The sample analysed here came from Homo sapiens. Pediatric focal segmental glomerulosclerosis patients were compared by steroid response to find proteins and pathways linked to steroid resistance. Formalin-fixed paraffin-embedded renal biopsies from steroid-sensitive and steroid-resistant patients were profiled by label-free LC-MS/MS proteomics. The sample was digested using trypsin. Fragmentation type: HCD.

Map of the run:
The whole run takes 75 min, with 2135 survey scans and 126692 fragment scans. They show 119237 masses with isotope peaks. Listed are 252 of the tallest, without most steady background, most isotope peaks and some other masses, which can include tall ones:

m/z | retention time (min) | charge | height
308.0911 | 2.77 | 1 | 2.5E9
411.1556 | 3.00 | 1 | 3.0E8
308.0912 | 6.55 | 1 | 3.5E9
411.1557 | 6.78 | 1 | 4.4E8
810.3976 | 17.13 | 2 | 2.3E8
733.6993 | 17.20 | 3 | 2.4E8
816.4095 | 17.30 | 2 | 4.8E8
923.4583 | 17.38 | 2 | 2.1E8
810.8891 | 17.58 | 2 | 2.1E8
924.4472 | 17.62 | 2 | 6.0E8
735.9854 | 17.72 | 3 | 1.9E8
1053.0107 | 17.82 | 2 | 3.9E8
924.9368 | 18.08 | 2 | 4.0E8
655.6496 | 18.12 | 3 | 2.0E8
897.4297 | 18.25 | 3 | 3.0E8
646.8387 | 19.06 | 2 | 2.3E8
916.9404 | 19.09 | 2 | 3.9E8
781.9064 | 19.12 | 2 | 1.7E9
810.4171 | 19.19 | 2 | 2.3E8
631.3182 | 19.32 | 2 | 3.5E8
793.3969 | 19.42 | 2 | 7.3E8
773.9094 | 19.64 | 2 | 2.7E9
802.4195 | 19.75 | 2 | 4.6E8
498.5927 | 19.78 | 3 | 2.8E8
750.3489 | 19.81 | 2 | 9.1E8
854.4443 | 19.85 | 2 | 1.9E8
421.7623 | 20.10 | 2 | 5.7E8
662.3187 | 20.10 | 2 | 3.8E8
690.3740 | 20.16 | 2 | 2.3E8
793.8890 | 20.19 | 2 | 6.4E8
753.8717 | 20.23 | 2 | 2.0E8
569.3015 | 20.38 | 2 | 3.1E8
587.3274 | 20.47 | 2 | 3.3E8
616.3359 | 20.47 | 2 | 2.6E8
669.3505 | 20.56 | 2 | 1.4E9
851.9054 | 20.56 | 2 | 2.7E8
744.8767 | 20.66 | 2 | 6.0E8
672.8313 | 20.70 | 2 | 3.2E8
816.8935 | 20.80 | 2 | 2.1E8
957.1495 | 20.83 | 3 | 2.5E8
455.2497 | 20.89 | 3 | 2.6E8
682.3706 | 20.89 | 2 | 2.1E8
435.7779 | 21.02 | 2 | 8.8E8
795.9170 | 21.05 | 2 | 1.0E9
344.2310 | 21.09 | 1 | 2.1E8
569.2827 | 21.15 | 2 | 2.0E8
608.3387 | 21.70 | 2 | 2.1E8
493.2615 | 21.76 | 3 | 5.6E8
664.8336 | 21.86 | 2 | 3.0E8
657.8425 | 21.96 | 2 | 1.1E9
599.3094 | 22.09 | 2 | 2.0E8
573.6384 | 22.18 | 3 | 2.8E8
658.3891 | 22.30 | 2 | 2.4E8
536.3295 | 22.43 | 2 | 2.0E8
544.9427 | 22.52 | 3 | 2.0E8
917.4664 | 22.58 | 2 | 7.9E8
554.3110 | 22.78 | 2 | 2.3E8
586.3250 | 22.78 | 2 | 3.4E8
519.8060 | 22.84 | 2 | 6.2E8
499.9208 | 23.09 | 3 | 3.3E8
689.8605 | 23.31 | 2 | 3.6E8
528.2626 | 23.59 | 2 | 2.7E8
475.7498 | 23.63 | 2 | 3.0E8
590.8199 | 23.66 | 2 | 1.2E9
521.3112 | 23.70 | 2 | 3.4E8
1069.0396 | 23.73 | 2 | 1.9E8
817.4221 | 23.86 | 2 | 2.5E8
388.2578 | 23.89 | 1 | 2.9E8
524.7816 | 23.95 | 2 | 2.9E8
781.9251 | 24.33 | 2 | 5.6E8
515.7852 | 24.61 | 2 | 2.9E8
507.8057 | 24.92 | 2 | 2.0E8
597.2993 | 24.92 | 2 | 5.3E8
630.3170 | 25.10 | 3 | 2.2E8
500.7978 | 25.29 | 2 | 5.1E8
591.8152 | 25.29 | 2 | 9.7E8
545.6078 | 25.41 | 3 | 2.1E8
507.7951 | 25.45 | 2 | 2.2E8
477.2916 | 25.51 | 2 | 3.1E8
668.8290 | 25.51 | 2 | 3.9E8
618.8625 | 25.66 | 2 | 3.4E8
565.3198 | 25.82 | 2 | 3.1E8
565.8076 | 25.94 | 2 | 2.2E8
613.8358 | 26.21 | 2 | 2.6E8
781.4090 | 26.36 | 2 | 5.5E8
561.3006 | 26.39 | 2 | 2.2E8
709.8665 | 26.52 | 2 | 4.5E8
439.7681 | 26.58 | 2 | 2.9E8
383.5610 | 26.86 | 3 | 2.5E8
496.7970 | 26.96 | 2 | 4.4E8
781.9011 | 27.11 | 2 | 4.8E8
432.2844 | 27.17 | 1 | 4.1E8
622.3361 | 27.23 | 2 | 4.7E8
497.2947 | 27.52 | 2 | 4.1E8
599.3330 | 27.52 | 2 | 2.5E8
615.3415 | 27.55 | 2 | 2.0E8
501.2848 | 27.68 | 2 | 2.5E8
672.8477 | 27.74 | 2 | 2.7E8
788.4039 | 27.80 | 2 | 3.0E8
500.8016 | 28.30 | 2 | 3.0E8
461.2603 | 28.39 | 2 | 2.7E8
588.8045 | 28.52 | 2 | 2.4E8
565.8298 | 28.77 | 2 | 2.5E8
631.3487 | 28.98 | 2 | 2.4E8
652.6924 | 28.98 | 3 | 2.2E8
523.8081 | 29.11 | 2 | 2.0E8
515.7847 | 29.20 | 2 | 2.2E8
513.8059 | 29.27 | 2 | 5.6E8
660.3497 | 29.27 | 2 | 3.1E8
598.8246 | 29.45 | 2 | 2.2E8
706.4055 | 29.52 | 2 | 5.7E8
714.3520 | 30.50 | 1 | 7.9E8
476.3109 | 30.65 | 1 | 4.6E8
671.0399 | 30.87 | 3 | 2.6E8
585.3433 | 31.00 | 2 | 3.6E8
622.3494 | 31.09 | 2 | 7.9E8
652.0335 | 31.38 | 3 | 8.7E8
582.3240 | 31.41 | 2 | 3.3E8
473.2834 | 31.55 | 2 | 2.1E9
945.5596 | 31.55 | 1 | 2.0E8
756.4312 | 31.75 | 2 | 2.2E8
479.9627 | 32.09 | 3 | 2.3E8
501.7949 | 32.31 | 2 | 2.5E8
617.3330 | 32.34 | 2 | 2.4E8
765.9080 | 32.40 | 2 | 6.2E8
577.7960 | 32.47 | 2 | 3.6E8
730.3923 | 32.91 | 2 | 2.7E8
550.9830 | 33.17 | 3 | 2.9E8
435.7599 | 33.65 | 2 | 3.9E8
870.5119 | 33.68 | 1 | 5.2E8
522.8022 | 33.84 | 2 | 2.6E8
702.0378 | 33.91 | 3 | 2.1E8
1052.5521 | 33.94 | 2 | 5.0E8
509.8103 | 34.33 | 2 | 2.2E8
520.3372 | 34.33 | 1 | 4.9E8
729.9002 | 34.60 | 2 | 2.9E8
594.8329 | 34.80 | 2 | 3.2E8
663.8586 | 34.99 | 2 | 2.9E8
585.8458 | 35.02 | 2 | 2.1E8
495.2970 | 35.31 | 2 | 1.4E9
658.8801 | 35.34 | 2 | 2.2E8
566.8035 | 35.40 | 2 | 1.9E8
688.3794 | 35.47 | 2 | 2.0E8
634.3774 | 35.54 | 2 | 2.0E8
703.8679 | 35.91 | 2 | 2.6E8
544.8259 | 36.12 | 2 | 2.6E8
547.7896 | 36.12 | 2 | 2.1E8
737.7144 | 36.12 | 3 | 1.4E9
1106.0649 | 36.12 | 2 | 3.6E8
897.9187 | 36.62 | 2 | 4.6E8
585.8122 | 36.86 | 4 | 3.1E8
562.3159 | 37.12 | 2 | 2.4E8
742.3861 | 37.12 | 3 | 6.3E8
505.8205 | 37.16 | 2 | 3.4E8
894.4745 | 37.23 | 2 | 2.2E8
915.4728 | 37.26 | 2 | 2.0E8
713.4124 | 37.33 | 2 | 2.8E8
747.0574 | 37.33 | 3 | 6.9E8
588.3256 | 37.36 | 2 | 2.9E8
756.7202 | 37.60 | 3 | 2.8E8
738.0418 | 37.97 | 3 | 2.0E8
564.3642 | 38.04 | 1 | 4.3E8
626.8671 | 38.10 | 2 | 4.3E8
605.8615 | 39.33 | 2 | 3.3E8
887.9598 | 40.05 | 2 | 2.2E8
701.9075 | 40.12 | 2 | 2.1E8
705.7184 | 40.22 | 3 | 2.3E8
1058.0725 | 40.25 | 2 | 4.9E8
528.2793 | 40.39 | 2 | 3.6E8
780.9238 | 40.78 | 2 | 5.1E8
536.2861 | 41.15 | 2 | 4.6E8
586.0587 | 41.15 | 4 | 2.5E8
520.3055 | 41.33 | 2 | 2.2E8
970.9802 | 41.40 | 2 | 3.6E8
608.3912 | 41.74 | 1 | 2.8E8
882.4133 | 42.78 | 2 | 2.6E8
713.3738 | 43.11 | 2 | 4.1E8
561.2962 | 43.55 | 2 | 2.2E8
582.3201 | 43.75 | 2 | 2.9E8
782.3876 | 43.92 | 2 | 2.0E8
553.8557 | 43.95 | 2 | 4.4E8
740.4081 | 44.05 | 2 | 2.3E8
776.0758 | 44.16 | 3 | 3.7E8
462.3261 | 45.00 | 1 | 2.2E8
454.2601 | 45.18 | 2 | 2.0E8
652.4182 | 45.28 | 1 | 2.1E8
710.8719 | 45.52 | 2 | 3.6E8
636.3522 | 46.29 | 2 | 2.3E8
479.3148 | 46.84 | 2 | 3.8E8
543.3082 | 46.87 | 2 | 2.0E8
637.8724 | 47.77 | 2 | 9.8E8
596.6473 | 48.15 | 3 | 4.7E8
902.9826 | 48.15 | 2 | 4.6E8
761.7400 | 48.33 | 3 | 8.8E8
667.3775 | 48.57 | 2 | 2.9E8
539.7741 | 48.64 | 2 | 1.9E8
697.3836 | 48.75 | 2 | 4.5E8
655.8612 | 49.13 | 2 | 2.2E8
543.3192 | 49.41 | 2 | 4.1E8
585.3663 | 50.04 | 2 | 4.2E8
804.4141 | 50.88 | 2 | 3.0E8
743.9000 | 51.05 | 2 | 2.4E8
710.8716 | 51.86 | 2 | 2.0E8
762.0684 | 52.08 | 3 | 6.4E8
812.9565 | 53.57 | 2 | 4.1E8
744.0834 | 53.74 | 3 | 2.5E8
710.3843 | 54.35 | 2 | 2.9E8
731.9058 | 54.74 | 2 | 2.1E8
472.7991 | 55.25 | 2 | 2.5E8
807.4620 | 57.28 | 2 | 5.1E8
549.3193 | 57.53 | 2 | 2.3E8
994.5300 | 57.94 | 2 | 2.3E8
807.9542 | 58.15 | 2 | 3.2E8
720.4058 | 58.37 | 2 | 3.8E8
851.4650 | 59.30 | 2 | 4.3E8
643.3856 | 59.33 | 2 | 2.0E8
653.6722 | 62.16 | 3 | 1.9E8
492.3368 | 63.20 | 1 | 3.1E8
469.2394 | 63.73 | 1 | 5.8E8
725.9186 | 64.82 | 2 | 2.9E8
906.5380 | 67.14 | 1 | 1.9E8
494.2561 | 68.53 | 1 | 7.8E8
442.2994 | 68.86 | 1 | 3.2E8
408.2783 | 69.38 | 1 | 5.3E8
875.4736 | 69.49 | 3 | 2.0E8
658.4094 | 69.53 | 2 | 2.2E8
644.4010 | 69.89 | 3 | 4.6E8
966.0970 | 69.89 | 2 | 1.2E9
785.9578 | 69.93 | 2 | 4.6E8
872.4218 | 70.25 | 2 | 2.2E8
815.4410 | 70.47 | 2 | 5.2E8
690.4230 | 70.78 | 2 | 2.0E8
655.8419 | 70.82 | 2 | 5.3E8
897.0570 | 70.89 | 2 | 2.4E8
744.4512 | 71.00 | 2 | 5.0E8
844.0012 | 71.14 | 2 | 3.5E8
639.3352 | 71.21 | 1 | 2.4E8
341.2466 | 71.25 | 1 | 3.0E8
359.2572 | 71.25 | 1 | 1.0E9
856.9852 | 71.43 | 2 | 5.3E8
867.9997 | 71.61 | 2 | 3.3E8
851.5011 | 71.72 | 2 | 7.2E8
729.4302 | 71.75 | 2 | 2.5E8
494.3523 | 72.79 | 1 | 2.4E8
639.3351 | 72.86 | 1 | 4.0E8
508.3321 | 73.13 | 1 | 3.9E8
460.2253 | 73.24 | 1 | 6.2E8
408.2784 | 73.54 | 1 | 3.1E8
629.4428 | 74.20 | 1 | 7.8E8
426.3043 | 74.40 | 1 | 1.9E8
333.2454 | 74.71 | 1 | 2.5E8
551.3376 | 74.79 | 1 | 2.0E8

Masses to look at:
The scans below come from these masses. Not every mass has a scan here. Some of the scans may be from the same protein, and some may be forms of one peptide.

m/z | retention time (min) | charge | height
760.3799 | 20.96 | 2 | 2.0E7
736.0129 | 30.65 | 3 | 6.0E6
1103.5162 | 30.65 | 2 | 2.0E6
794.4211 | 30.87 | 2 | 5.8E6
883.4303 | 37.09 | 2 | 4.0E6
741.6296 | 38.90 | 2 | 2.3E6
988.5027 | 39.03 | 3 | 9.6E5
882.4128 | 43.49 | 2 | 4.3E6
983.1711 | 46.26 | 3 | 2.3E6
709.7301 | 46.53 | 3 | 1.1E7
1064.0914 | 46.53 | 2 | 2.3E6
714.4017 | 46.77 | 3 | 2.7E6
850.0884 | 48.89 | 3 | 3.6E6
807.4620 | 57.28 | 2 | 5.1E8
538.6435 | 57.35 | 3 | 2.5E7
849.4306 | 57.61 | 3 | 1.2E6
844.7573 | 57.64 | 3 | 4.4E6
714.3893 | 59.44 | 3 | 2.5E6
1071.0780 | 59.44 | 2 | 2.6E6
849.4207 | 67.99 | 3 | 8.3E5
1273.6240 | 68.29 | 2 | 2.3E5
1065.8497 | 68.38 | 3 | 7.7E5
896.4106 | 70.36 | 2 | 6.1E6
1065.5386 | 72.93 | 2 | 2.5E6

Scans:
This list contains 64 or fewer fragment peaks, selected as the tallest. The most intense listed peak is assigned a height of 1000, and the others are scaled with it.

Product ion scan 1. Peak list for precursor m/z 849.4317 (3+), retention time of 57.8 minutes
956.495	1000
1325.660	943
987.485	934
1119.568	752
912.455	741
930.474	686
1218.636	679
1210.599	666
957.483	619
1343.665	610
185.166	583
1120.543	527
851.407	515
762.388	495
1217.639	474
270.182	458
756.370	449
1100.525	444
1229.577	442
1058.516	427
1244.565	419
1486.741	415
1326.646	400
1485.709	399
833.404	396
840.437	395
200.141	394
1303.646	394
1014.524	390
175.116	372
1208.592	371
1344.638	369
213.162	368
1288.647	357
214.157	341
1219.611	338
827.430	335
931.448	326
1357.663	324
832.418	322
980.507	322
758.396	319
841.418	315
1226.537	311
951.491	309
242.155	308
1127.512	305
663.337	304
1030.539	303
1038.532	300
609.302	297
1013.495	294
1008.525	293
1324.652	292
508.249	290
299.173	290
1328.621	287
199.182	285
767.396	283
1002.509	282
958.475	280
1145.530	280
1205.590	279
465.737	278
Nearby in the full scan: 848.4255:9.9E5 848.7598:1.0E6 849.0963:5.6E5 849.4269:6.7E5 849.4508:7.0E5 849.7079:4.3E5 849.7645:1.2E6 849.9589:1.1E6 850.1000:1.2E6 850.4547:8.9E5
Interpreted peaks: none
Candidates: no reliable match

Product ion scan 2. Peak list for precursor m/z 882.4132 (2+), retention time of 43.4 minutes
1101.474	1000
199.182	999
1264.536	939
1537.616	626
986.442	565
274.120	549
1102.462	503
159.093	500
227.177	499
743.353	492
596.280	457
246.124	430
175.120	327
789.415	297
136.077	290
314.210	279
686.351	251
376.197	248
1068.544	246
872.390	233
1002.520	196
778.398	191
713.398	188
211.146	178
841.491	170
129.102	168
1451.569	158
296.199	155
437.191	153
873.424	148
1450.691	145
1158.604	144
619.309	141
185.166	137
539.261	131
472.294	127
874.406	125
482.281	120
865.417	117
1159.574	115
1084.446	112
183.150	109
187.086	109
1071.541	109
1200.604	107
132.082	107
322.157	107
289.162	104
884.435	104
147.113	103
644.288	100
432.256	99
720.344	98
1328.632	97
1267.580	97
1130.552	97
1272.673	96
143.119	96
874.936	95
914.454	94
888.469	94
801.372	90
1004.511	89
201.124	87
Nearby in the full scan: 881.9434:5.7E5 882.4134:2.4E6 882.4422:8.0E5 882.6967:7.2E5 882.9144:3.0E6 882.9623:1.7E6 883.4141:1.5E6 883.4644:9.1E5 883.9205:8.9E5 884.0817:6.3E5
Interpreted peaks:
136.077: imm Y
159.093: imm W
175.120: y1+
199.182: a2+
201.124: internal IS
227.177: b2+
246.124: internal SW-CO
274.120: internal SW
289.162: y2+
296.199: b3-H2O+
314.210: b3+
376.197: y3+
482.281: b4-H2O+
539.261: y4+
596.280: y5+
743.353: y6+
872.390: y7+
874.406: b7-H2O+
986.442: y8+
1084.446: y9-NH3+
1101.474: y9+
1264.536: y10+
Candidates:
* LISWYDNEFGYSNR (99%)

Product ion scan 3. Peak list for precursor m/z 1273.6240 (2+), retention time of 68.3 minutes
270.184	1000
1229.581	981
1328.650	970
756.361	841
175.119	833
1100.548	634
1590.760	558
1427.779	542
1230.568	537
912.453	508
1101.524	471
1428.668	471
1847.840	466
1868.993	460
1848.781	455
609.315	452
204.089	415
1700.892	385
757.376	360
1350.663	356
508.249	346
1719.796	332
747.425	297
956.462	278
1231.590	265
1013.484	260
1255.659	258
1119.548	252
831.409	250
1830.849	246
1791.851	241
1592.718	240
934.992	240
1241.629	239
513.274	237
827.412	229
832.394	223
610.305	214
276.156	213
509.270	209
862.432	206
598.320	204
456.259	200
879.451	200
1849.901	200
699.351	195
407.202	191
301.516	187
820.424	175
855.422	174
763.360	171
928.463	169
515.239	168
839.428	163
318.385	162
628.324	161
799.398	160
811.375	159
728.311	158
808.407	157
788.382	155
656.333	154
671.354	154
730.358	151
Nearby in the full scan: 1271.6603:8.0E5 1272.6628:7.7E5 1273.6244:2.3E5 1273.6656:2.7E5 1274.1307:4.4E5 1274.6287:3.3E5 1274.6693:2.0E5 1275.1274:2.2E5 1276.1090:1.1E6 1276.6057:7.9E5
Interpreted peaks:
270.184: b2+
276.156: y2+
407.202: y3+
456.259: b3+
508.249: y4+
513.274: b4+
610.305: b5-H2O+
671.354: a6+
699.351: b6+
756.361: b7+
827.412: b8+
855.422: y7+
912.453: y8+
928.463: a9+
956.462: b9+
1013.484: y9+
1100.548: y10+
1229.581: y11+
1328.650: y12+
1428.668: b13-H2O+
1590.760: y14+
1719.796: y15+
1830.849: y17-NH3+
1847.840: y17+
Candidates:
* IK(+27.99)WGDAGAEYVVESTGVFTTMEK (90%)

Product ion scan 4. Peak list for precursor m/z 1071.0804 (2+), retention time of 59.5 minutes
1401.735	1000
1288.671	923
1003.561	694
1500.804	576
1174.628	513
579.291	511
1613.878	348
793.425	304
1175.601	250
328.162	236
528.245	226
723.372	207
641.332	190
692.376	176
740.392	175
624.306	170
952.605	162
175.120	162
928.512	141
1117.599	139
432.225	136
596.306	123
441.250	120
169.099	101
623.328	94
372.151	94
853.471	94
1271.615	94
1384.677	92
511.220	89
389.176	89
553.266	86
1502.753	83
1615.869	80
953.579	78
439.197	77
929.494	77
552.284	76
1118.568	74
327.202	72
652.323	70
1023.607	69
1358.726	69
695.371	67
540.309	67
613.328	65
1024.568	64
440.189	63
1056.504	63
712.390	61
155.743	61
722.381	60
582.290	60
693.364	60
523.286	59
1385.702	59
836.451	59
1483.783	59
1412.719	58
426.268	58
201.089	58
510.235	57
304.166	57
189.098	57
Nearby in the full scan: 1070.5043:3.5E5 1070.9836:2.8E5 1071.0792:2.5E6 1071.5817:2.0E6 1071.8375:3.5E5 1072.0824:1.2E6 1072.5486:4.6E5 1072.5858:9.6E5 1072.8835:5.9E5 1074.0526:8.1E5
Interpreted peaks:
175.120: y1+
201.089: b2+
304.166: y2+
327.202: internal GK(+27.99)L
328.162: internal NGK(+27.99)
372.151: b4+
432.225: y3+
441.250: internal NGK(+27.99)L
510.235: b5-H2O+
511.220: b5-NH3+
528.245: b5+
579.291: y4+
624.306: b6-NH3+
641.332: b6+
692.376: y5+
722.381: b7-H2O+
723.372: b7-NH3+
740.392: b7+
793.425: y6+
836.451: b8-NH3+
853.471: b8+
1003.561: y8+
1117.599: y9+
1174.628: y10+
1271.615: y11-NH3+
1288.671: y11+
1401.735: y12+
1483.783: y13-NH3+
1500.804: y13+
1613.878: y14+
Candidates:
* AENGK(+27.99)LVINGNPITIFQER (90%)

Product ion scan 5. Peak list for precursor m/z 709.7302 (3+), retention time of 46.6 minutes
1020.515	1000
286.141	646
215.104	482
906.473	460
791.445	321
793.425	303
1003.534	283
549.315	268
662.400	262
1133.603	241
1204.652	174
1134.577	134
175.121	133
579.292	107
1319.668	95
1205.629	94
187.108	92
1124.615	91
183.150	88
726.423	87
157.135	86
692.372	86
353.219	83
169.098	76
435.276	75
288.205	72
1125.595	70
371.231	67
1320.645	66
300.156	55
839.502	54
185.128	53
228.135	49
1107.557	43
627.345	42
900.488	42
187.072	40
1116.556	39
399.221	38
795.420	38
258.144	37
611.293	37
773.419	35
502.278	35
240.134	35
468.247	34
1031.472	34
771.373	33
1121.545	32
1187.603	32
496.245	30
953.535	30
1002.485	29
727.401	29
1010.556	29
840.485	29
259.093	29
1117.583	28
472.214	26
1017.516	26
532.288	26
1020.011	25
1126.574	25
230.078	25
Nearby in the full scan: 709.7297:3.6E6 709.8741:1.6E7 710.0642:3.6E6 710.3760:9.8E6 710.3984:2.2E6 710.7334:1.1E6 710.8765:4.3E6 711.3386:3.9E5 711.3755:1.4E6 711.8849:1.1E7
Relative to scan 4, this peptide measures about 13.98 Da lighter. Shared peaks include that scan's y1+, y4+, y5+, y6+ and y9+. Shifted by that mass: that scan's b6+ to 627.345, b7+ to 726.423, b8+ to 839.502.
Interpreted peaks:
175.121: y1+
187.108: a2+
215.104: b2+
496.245: b5-H2O+
502.278: y8++
579.292: y4+
627.345: b6+
692.372: y5+
726.423: b7+
793.425: y6+
839.502: b8+
953.535: b9+
1010.556: b10+
1117.583: y9+
1124.615: b11+
1204.652: b12-NH3+
Candidates:
* AE(+14.02)NGKLVINGNPITIFQER (85%)

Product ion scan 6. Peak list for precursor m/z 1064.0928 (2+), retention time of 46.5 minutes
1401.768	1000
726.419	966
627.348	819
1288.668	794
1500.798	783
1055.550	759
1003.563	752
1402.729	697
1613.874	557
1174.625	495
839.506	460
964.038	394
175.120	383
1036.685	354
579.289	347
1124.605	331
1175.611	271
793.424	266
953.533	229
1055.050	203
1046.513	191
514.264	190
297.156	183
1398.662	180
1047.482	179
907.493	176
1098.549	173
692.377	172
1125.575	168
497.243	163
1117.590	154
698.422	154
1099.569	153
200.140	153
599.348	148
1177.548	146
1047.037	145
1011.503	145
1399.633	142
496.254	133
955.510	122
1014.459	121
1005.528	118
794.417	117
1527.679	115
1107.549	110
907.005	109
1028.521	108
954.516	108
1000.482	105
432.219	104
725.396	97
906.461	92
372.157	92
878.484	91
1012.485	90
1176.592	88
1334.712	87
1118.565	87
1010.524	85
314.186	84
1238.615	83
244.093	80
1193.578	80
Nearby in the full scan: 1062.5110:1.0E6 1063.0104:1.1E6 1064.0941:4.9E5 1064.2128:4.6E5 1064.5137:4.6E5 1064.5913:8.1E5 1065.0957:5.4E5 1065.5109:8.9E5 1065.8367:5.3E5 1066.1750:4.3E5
The same neutral mass as scan 5, at another charge and at about the same time. A modification may sit on another residue here, which would move the fragments between the two sites. Shared peaks include scan 5's b8+, b9+, b11+, y1+, y4+, y5+, y6+ and y9+.
Interpreted peaks:
175.120: y1+
200.140: internal GK(+14.02)
244.093: internal EN
314.186: internal NGK(+14.02)
372.157: b4+
432.219: y3+
496.254: b5-H2O+
497.243: b5-NH3+
514.264: b5+
579.289: y4+
627.348: b6+
692.377: y5+
698.422: a7+
726.419: b7+
793.424: y6+
839.506: b8+
907.005: y16++
953.533: b9+
964.038: y17++
1003.563: y8+
1055.550: prec-NH3++
1099.569: y9-H2O+
1117.590: y9+
1124.605: b11+
1174.625: y10+
1288.668: y11+
1401.768: y12+
1500.798: y13+
1613.874: y14+
Candidates:
* AENGK(+14.02)LVINGNPITIFQER (90%)

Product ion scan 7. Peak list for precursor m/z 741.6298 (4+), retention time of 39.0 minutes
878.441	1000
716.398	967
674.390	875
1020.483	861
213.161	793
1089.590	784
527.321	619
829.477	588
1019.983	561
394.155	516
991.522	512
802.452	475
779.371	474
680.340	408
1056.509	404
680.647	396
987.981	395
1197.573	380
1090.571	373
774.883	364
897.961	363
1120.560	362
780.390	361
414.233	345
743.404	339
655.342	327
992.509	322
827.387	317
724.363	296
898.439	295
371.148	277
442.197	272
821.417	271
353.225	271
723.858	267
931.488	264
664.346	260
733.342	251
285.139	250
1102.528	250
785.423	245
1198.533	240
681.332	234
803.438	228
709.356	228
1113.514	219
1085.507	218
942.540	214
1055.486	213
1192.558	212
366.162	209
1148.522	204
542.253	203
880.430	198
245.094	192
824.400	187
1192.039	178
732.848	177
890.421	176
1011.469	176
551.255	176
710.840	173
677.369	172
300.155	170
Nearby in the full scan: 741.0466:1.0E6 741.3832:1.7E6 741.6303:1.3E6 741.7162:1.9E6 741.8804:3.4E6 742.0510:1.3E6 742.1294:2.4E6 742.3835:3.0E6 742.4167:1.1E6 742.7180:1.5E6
Interpreted peaks:
213.161: b2+
680.340: y17+++
709.356: y12++
774.883: y13++
824.400: y14++
827.387: y22+++
897.961: y15++
987.981: y17-CH4SO++
992.509: y8-H2O+
1011.469: y17-NH3++
1019.983: y17++
1020.483: y17++ 13C
1148.522: y20++
1192.039: y21++
Candidates:
* VIISAPSADAPM(+15.99)FVMGVNHEK(+14.02)YDNSLK (20%)
* VIISAPSADAPM(+15.99)FVMGVNHE(+14.02)KYDNSLK (5%)
* VIISAPSADAPM(+15.99)FVMGVNHEKYD(+14.02)NSLK (5%)
Positional isomers that this scan does not fully resolve.

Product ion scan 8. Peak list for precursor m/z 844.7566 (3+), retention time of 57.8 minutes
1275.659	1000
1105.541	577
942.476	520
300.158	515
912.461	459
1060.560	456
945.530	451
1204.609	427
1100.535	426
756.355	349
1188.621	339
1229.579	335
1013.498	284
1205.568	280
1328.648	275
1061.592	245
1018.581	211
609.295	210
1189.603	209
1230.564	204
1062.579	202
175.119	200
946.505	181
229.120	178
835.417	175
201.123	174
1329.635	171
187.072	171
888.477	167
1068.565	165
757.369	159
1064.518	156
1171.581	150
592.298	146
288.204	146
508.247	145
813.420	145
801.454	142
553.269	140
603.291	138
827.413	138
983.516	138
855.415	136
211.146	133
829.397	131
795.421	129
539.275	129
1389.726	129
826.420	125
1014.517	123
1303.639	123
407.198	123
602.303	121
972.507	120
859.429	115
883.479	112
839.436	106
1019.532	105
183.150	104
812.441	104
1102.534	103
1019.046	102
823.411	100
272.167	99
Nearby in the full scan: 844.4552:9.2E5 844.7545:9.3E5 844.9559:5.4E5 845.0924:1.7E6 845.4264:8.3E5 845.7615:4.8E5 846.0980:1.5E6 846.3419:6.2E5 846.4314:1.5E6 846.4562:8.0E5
Against scan 3, the neutral mass is about 13.99 Da lighter. Recurring here: scan 3's y3+, y4+, y8+, y9+, y10+, y11+ and y12+. Moved by the same mass: scan 3's b8+ to 813.420, b9+ to 942.476.
Interpreted peaks:
407.198: y3+
508.247: y4+
553.269: b10++
609.295: y5+
756.355: y6+
795.421: b8-H2O+
813.420: b8+
912.461: y8+
942.476: b9+
1013.498: y9+
1100.535: y10+
1105.541: b10+
1204.609: b11+
1229.579: y11+
1328.648: y12+
Candidates:
* IK(+14.02)WGDAGAEYVVESTGVFTTMEK (60%)
* IKWGD(+14.02)AGAEYVVESTGVFTTMEK (20%)
Positional isomers that this scan does not fully resolve.

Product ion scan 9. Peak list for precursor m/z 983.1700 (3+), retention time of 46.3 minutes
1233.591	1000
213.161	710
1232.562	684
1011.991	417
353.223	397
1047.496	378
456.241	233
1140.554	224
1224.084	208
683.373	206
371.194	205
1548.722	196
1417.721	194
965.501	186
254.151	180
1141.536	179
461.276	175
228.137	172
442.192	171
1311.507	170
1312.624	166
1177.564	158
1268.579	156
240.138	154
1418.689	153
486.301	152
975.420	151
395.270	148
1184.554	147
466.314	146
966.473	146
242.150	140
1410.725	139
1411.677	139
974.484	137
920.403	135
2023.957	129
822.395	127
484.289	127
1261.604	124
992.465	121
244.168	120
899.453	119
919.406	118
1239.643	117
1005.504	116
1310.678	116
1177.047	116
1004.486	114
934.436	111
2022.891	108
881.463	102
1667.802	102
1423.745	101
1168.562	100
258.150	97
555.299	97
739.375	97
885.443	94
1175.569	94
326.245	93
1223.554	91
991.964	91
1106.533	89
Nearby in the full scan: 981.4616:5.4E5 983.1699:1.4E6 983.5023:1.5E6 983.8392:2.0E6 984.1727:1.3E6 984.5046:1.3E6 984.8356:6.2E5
Interpreted peaks:
213.161: b2+
326.245: b3+
395.270: b4-H2O+
442.192: internal PSADA
461.276: y4+
739.375: y6+
881.463: y7+
1011.991: y17++
1047.496: y18++
1140.554: y20++
1175.569: y21-NH3++
1224.084: y22-NH3++
1232.562: y22++
1261.604: y10+
1417.721: y12+
1548.722: y13+
Candidates:
* VIISAPSADAPMFVMGVNHEK(+14.02)YDNSLK (35%)

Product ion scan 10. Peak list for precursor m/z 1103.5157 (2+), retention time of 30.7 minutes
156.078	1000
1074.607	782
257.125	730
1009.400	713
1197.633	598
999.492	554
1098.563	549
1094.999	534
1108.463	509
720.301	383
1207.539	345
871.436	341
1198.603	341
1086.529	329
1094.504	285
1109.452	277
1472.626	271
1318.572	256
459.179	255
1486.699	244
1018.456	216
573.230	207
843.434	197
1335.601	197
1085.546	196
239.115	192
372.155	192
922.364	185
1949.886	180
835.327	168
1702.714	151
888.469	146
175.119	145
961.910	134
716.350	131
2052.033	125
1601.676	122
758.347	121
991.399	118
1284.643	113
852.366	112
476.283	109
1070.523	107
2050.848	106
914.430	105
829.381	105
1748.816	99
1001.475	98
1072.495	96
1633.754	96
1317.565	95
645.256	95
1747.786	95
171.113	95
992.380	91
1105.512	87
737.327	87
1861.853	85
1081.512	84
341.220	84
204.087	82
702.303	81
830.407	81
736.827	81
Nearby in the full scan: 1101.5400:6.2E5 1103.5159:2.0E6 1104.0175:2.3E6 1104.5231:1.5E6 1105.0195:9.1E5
Interpreted peaks:
156.078: y1+
171.113: b2+
239.115: y2-H2O+
257.125: y2+
341.220: b4+
372.155: y3+
459.179: y4+
573.230: y5+
716.350: b7-H2O+
720.301: y6+
736.827: y13++
737.327: y13++ 13C
835.327: y7+
843.434: a8+
871.436: b8+
922.364: y8+
961.910: y17++
999.492: b9+
1009.400: y9+
1018.456: y18++
1081.512: b10-NH3+
1094.504: prec-H2O++
1094.999: prec-NH3++
1098.563: b10+
1108.463: y10+
1197.633: b11+
1207.539: y11+
1284.643: b12+
1317.565: y12-H2O+
1318.572: y12-NH3+
1335.601: y12+
1472.626: y13+
1486.699: b14+
1601.676: y14+
1633.754: b15+
1702.714: y15+
1949.886: b18+
Candidates:
* GILGYTEHQVVSSDFNSDTH (99%)

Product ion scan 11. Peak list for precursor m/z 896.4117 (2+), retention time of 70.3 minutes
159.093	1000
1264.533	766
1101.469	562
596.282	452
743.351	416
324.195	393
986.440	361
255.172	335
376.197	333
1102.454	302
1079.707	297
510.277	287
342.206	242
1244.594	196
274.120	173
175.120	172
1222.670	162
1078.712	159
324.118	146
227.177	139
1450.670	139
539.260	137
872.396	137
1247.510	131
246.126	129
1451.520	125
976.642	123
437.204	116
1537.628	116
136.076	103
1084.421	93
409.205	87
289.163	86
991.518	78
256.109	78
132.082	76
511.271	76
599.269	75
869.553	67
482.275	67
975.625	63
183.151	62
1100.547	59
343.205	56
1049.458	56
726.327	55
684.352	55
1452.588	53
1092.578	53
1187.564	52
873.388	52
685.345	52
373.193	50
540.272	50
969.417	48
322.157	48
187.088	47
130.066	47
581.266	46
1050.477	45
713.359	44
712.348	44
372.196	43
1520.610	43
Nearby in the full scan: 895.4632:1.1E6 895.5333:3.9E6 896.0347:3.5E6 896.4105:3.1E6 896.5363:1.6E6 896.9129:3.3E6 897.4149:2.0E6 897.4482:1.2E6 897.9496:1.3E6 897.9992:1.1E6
Compared with scan 2, the neutral mass is about 28.00 Da heavier. Recurring here: scan 2's y3+, y4+, y5+, y6+, y7+, y8+, y9+ and y10+. Shifted by that mass: that scan's b2+ to 255.172, b3+ to 342.206.
Interpreted peaks:
136.076: imm Y
159.093: imm W
175.120: y1+
227.177: a2+
246.126: internal SW-CO
255.172: b2+
256.109: internal SW-H2O
274.120: internal SW
289.163: y2+
324.195: b3-H2O+
342.206: b3+
376.197: y3+
510.277: b4-H2O+
539.260: y4+
596.282: y5+
726.327: y6-NH3+
743.351: y6+
872.396: y7+
969.417: y8-NH3+
986.440: y8+
1049.458: b8+
1101.469: y9+
1247.510: y10-NH3+
1264.533: y10+
1520.610: y12-NH3+
Candidates:
* (+27.99)-LISWYDNEFGYSNR (85%)

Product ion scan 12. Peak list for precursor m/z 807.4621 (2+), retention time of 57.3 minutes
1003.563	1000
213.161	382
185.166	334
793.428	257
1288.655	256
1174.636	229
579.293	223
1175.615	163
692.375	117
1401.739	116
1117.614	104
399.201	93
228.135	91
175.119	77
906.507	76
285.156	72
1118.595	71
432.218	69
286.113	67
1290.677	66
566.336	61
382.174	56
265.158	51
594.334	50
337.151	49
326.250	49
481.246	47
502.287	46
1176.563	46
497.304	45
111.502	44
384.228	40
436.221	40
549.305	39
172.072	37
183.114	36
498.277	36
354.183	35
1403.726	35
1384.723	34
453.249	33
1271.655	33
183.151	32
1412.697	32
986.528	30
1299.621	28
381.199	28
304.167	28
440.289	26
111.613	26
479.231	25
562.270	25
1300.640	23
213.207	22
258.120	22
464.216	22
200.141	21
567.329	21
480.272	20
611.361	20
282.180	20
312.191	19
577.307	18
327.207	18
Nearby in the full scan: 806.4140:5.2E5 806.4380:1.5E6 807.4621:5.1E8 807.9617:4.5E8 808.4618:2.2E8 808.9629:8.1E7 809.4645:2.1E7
Relative to scan 5, this peptide measures about 513.26 Da lighter. The peaks in common include scan 5's y1+, y4+, y5+, y6+ and y8++. Moved by the same mass: that scan's b7+ to 213.161 (b2+ here), b8+ to 326.250 (b3+ here), b10+ to 497.304 (b5+ here), b11+ to 611.361 (b6+ here).
Interpreted peaks:
172.072: internal NG
175.119: y1+
185.166: a2+
200.141: internal IN-CO
213.161: b2+
228.135: internal IN
285.156: internal ING
304.167: y2+
326.250: b3+
327.207: internal VIN
384.228: internal VING
399.201: internal INGN
432.218: y3+
440.289: b4+
497.304: b5+
502.287: y8++
562.270: y4-NH3+
579.293: y4+
594.334: b6-NH3+
611.361: b6+
692.375: y5+
793.428: y6+
906.507: y7+
986.528: y8-NH3+
1003.563: y8+
1117.614: y9+
1174.636: y10+
1271.655: y11-NH3+
1288.655: y11+
1384.723: y12-NH3+
1401.739: y12+
Candidates:
* LVINGNPITIFQER (99%)

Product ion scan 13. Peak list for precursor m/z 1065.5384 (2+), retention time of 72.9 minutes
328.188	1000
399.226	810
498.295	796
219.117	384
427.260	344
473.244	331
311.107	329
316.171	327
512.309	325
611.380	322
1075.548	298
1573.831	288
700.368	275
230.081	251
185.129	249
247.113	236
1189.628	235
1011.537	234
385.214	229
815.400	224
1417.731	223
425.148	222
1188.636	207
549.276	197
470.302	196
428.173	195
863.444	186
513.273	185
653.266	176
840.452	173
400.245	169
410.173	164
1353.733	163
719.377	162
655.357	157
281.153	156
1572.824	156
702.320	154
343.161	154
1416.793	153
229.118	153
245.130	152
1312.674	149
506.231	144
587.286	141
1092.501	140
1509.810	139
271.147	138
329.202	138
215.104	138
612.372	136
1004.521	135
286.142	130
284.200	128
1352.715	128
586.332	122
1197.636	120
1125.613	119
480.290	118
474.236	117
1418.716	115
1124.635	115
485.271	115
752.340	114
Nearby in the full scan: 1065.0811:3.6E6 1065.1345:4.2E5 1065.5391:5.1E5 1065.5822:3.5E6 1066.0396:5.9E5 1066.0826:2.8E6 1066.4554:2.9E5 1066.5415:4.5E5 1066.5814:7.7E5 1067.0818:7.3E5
Interpreted peaks:
215.104: b2+
281.153: y2+
284.200: internal IVA
328.188: b3+
343.161: internal IND
399.226: internal DIVA
427.260: b4+
470.302: a5+
473.244: internal DPFI
480.290: b5-H2O+
498.295: b5+
506.231: internal DLNY
611.380: b6+
700.368: internal PFIDLN
840.452: b8+
1312.674: b12+
Candidates:
* VDIVAINDPFIDLNYM(+15.99)VY (90%)
* VDIVAINDP(+15.99)FIDLNYMVY (10%)
Positional isomers that this scan does not fully resolve.

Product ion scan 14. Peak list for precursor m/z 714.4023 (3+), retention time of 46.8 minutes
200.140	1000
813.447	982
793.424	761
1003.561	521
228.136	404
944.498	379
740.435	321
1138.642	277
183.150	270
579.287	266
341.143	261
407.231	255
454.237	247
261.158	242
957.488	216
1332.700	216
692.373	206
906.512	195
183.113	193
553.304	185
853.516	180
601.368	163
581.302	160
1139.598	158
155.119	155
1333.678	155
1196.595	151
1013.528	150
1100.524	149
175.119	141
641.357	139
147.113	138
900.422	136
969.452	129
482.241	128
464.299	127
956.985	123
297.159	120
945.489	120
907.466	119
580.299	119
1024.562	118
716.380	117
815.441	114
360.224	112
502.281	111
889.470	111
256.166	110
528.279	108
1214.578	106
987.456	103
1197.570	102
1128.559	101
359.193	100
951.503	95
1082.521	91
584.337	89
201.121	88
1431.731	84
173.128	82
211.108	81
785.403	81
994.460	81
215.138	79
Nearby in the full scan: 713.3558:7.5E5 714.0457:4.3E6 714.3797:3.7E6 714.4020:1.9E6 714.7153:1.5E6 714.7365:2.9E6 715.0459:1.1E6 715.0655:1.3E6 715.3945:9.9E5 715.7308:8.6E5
Against scan 6, this peptide measures about 14.01 Da heavier. Recurring here: that scan's y1+, y4+, y5+, y6+ and y8+. Moved by the same mass: scan 6's b5+ to 528.279, b6+ to 641.357, b7+ to 740.435, b8+ to 853.516, b11+ to 1138.642.
Interpreted peaks:
175.119: y1+
502.281: y8++
528.279: b5+
579.287: y4+
641.357: b6+
692.373: y5+
740.435: b7+
793.424: y6+
853.516: b8+
889.470: y7-NH3+
906.512: y7+
1003.561: y8+
1024.562: b10+
1138.642: b11+
Candidates:
* AE(+14.02)NGK(+14.02)LVINGNPITIFQER (85%)

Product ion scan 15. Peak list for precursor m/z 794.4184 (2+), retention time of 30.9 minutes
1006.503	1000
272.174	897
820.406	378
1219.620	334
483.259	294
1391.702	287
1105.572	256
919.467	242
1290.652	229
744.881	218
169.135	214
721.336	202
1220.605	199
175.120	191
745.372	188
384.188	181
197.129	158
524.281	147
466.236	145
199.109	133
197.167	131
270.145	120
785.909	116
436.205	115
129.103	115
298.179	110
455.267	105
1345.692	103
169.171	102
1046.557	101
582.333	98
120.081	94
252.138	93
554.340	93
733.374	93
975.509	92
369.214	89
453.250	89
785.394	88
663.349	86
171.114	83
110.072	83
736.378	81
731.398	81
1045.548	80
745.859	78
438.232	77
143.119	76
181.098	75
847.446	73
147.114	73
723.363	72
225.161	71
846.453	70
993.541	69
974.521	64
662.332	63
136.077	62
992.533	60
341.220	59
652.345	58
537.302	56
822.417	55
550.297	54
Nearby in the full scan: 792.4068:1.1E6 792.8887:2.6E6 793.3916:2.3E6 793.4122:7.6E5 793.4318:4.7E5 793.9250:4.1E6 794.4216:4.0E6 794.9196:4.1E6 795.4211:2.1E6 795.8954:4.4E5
Interpreted peaks:
169.135: a2+
171.114: internal PT-CO
175.120: y1+
181.098: internal PT-H2O
197.129: b2+
199.109: internal PT
252.138: internal PTA-H2O
270.145: internal PTA
298.179: b3+
341.220: a4+
369.214: b4+
384.188: internal PTAN
436.205: y3+
455.267: a5+
466.236: b5-NH3+
483.259: b5+
582.333: b6+
721.336: y5+
736.378: y13-NH3++
744.881: y13++
785.909: prec-NH3++
820.406: y6+
919.467: y7+
1006.503: y8+
1105.572: y9+
1219.620: y10+
1290.652: y11+
1391.702: y12+
Candidates:
* VPTANVSVVD(+57.02)LTC(+57.02)R (75%)

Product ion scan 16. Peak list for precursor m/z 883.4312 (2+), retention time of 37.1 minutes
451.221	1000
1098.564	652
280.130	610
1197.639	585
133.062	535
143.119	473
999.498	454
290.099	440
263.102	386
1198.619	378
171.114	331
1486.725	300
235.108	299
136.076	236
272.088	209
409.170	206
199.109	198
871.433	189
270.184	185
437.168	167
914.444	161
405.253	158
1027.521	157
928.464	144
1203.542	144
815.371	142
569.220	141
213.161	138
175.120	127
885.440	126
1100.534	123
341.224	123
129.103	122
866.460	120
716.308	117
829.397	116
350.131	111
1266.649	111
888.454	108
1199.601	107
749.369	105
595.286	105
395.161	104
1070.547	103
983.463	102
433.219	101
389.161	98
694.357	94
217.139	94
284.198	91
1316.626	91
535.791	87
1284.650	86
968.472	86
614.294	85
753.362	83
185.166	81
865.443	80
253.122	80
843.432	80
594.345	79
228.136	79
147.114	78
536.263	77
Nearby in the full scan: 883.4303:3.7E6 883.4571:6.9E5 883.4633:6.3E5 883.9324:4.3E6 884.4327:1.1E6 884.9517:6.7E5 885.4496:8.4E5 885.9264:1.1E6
Relative to scan 10, this peptide measures about 440.17 Da lighter. The peaks in common include scan 10's b2+, b4+, b8+, b9+, b10+, b11+, b12+ and b14+. Moved by the same mass: that scan's y5+ to 133.062 (y1+ here), y6+ to 280.130 (y2+ here), y7+ to 395.161 (y3+ here), y9+ to 569.220 (y5+ here).
Interpreted peaks:
133.062: y1+
136.076: imm Y
143.119: a2+
171.114: b2+
228.136: internal QV
263.102: y2-NH3+
272.088: internal SSD-H2O
280.130: y2+
284.198: b3+
290.099: internal SSD
341.224: b4+
395.161: y3+
437.168: internal SSDF
569.220: y5+
871.433: b8+
999.498: b9+
1098.564: b10+
1197.639: b11+
1266.649: b12-H2O+
1284.650: b12+
1486.725: b14+
Candidates:
* GILGYTEHQVVSSDFN (99%)

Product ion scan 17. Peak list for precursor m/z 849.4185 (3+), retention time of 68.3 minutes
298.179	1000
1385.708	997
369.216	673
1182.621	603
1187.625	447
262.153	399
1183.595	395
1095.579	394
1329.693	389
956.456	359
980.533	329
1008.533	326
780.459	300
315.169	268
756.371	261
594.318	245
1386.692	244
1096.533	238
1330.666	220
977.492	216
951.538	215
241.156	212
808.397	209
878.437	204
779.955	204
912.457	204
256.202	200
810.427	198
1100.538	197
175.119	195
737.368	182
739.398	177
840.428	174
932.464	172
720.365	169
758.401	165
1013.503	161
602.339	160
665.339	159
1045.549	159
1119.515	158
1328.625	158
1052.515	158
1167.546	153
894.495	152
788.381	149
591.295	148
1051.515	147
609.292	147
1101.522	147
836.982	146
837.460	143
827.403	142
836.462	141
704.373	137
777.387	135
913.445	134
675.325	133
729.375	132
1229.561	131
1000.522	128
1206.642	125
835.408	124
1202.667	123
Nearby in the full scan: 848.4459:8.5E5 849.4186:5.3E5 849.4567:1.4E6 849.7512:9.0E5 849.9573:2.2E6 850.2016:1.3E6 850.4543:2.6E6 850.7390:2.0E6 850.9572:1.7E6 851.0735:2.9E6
Interpreted peaks:
609.292: y5+
756.371: b7+
827.403: b8+
912.457: y8+
956.456: b9+
1013.503: y9+
1100.538: y10+
1101.522: b10-H2O+
1119.515: b10+
1229.561: y11+
1328.625: y12+
Candidates:
* (+27.99)-IKWGDAGAEYVVESTGVFTTMEK (25%)
* IK(+27.99)WGDAGAEYVVESTGVFTTMEK (5%)
Positional isomers that this scan does not fully resolve.

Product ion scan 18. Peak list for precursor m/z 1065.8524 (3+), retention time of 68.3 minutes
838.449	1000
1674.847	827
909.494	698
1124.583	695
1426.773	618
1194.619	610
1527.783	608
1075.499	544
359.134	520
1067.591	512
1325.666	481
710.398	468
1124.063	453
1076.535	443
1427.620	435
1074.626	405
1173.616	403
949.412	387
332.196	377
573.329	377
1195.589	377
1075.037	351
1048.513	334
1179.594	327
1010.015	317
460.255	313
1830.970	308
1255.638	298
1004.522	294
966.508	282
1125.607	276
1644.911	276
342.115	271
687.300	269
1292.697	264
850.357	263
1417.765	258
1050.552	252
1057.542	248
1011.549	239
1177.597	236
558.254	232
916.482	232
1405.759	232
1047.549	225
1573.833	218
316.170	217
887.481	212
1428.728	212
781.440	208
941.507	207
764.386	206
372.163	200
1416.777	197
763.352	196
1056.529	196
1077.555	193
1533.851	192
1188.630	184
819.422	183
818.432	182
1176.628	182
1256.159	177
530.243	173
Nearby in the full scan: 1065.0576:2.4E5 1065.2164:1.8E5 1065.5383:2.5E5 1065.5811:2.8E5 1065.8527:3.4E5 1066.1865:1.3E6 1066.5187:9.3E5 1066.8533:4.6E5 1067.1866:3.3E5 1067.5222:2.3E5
Interpreted peaks:
332.196: y4+
359.134: b3+
460.255: y5+
573.329: y6+
710.398: y7+
764.386: y15++
781.440: y8+
838.449: y9+
909.494: y10+
949.412: b9+
1010.015: y20++
1124.063: y22++
1176.628: y12-H2O+
1177.597: y12-NH3+
1194.619: y12+
1325.666: y13+
1527.783: y15+
1674.847: y16+
Candidates:
* WGDAGAEYVVESTGVFTTMEK(+27.99)AGAHLQGGAK (40%)

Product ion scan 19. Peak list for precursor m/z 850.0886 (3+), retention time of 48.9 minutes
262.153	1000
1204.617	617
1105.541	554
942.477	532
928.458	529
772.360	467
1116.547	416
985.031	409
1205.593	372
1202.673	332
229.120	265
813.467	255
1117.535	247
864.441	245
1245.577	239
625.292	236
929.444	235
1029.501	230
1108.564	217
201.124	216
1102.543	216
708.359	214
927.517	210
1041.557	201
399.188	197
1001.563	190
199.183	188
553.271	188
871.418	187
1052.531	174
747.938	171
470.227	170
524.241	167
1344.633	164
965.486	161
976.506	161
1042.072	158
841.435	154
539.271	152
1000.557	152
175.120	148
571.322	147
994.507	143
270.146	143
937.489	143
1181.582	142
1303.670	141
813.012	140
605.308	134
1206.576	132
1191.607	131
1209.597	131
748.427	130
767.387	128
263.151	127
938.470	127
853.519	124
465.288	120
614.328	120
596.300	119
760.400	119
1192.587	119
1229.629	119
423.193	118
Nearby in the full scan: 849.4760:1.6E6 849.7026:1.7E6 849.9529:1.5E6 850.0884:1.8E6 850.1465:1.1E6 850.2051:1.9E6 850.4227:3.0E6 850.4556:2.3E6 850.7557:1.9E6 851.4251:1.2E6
Interpreted peaks:
423.193: y3+
524.241: y4+
553.271: b10++
614.328: b5+
625.292: y5+
708.359: b13-NH3++
772.360: y6+
871.418: y7+
928.458: y8+
942.477: b9+
1029.501: y9+
1052.531: y10-CH4SO+
1105.541: b10+
1116.547: y10+
1181.582: y11-CH4SO+
1192.587: b22-H2O++
1204.617: b11+
1245.577: y11+
1303.670: b12+
1344.633: y12+
Candidates:
* IK(+14.02)WGDAGAEYVVESTGVFTTM(+15.99)EK (65%)
* IKWGD(+14.02)AGAEYVVESTGVFTTM(+15.99)EK (20%)
Positional isomers that this scan does not fully resolve.

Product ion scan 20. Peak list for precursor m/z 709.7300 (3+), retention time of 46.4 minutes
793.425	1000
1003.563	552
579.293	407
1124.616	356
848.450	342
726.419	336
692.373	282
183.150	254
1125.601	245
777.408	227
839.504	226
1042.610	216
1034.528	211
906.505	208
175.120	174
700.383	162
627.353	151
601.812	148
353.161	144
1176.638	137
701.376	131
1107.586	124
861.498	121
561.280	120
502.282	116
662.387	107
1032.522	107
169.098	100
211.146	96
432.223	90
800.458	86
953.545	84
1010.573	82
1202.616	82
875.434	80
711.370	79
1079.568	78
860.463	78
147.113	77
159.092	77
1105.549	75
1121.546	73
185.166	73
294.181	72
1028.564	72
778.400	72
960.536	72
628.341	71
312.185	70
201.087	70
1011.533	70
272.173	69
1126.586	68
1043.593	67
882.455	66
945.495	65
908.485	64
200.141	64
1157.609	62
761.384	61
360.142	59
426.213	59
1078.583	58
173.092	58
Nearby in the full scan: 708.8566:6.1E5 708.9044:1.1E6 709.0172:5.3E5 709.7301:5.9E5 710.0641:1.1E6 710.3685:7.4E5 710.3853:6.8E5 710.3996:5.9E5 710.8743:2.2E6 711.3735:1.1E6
Same precursor as scan 5 and at about the same time. A modification may sit on another residue here, which would move the fragments between the two sites. Recurring here: that scan's b9+, b10+, b11+, y1+, y4+, y5+, y6+ and y8++.
Interpreted peaks:
173.092: a2+
175.120: y1+
183.150: internal PI-CO
200.141: internal GK(+14.02)
201.087: b2+
211.146: internal PI
432.223: y3+
502.282: y8++
561.280: y4-H2O+
579.293: y4+
627.353: b6+
692.373: y5+
701.376: y12++
726.419: b7+
793.425: y6+
839.504: b8+
906.505: y7+
953.545: b9+
1003.563: y8+
1010.573: b10+
1028.564: y18++
1107.586: b11-NH3+
1124.616: b11+
1157.609: y10-NH3+
Candidates:
* AENGK(+14.02)LVINGNPITIFQER (80%)

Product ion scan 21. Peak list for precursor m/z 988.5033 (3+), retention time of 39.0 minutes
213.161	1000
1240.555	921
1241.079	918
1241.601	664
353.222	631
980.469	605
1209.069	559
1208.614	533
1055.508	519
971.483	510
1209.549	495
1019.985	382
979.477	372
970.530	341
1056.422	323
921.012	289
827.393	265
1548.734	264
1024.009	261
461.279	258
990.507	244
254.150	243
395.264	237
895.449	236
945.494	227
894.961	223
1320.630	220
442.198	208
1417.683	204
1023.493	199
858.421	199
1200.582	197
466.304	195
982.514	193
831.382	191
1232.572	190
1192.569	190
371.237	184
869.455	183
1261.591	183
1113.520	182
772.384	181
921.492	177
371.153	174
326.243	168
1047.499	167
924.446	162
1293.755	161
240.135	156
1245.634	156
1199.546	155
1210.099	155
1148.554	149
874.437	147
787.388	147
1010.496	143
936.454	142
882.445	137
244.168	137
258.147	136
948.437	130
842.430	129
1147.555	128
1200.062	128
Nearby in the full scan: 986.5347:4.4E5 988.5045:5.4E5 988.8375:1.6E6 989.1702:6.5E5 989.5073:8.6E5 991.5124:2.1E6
Interpreted peaks:
213.161: b2+
326.243: b3+
371.153: internal PSAD
395.264: b4-H2O+
461.279: y4+
466.304: b5-H2O+
971.483: y16++
1010.496: y8+
1019.985: y17++
1055.508: y18++
1147.555: y9+
1148.554: y20++
1417.683: y12+
1548.734: y13+
Candidates:
* VIISAPSADAPM(+15.99)FVMGVNHEK(+14.02)YDNSLK (20%)
* VIISAPSADAPM(+15.99)FVMGVNHE(+14.02)KYDNSLK (5%)
* VIISAPSADAPM(+15.99)FVMGVNHEKYD(+14.02)NSLK (5%)
Positional isomers that this scan does not fully resolve.

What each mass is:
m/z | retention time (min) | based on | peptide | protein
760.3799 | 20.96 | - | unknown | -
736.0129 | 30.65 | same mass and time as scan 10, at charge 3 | GILGYTEHQVVSSDFNSDTH | GAPDH
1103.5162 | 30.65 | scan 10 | GILGYTEHQVVSSDFNSDTH | GAPDH
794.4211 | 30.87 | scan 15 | VPTANVSVVD(+57.02)LTC(+57.02)R (uncertain) | GAPDH, if the peptide is right
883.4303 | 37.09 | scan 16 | GILGYTEHQVVSSDFN | GAPDH
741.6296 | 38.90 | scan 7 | VIISAPSADAPM(+15.99)FVMGVNHEK(+14.02)YDNSLK (only a guess) | GAPDH, if the peptide is right
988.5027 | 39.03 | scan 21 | VIISAPSADAPM(+15.99)FVMGVNHEK(+14.02)YDNSLK (only a guess) | GAPDH, if the peptide is right
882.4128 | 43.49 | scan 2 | LISWYDNEFGYSNR | GAPDH
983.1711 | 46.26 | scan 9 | VIISAPSADAPMFVMGVNHEK(+14.02)YDNSLK (only a guess) | GAPDH, if the peptide is right
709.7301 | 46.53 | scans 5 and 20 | AE(+14.02)NGKLVINGNPITIFQER | GAPDH
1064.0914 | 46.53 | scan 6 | AENGK(+14.02)LVINGNPITIFQER | GAPDH
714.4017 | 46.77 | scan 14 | AE(+14.02)NGK(+14.02)LVINGNPITIFQER | GAPDH
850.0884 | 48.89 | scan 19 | IK(+14.02)WGDAGAEYVVESTGVFTTM(+15.99)EK (site uncertain) | GAPDH
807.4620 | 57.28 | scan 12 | LVINGNPITIFQER | GAPDH
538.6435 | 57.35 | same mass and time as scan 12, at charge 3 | LVINGNPITIFQER | GAPDH
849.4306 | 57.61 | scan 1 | unknown | -
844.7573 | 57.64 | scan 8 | IK(+14.02)WGDAGAEYVVESTGVFTTMEK (uncertain) | GAPDH, if the peptide is right
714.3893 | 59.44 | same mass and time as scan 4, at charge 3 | AENGK(+27.99)LVINGNPITIFQER | GAPDH
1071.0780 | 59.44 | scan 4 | AENGK(+27.99)LVINGNPITIFQER | GAPDH
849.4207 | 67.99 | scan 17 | (+27.99)-IKWGDAGAEYVVESTGVFTTMEK (only a guess) | GAPDH, if the peptide is right
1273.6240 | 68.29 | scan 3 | IK(+27.99)WGDAGAEYVVESTGVFTTMEK | GAPDH
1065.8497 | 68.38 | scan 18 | WGDAGAEYVVESTGVFTTMEK(+27.99)AGAHLQGGAK (only a guess) | GAPDH, if the peptide is right
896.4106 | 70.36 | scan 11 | (+27.99)-LISWYDNEFGYSNR | GAPDH
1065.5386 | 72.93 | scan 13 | VDIVAINDPFIDLNYM(+15.99)VY (site uncertain) | GAPDH

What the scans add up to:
- Scans 2, 3, 4, 5, 6, 10, 11, 12, 13, 14, 16 and 19: 7 peptides of Glyceraldehyde-3-phosphate dehydrogenase (GAPDH, P04406). These scans cover residues 28-45, 62-80, 85-107, 272-291 and 310-323 of its 335 residues. Scans 7, 8, 9, 15, 17, 18, 20 and 21 may belong here too.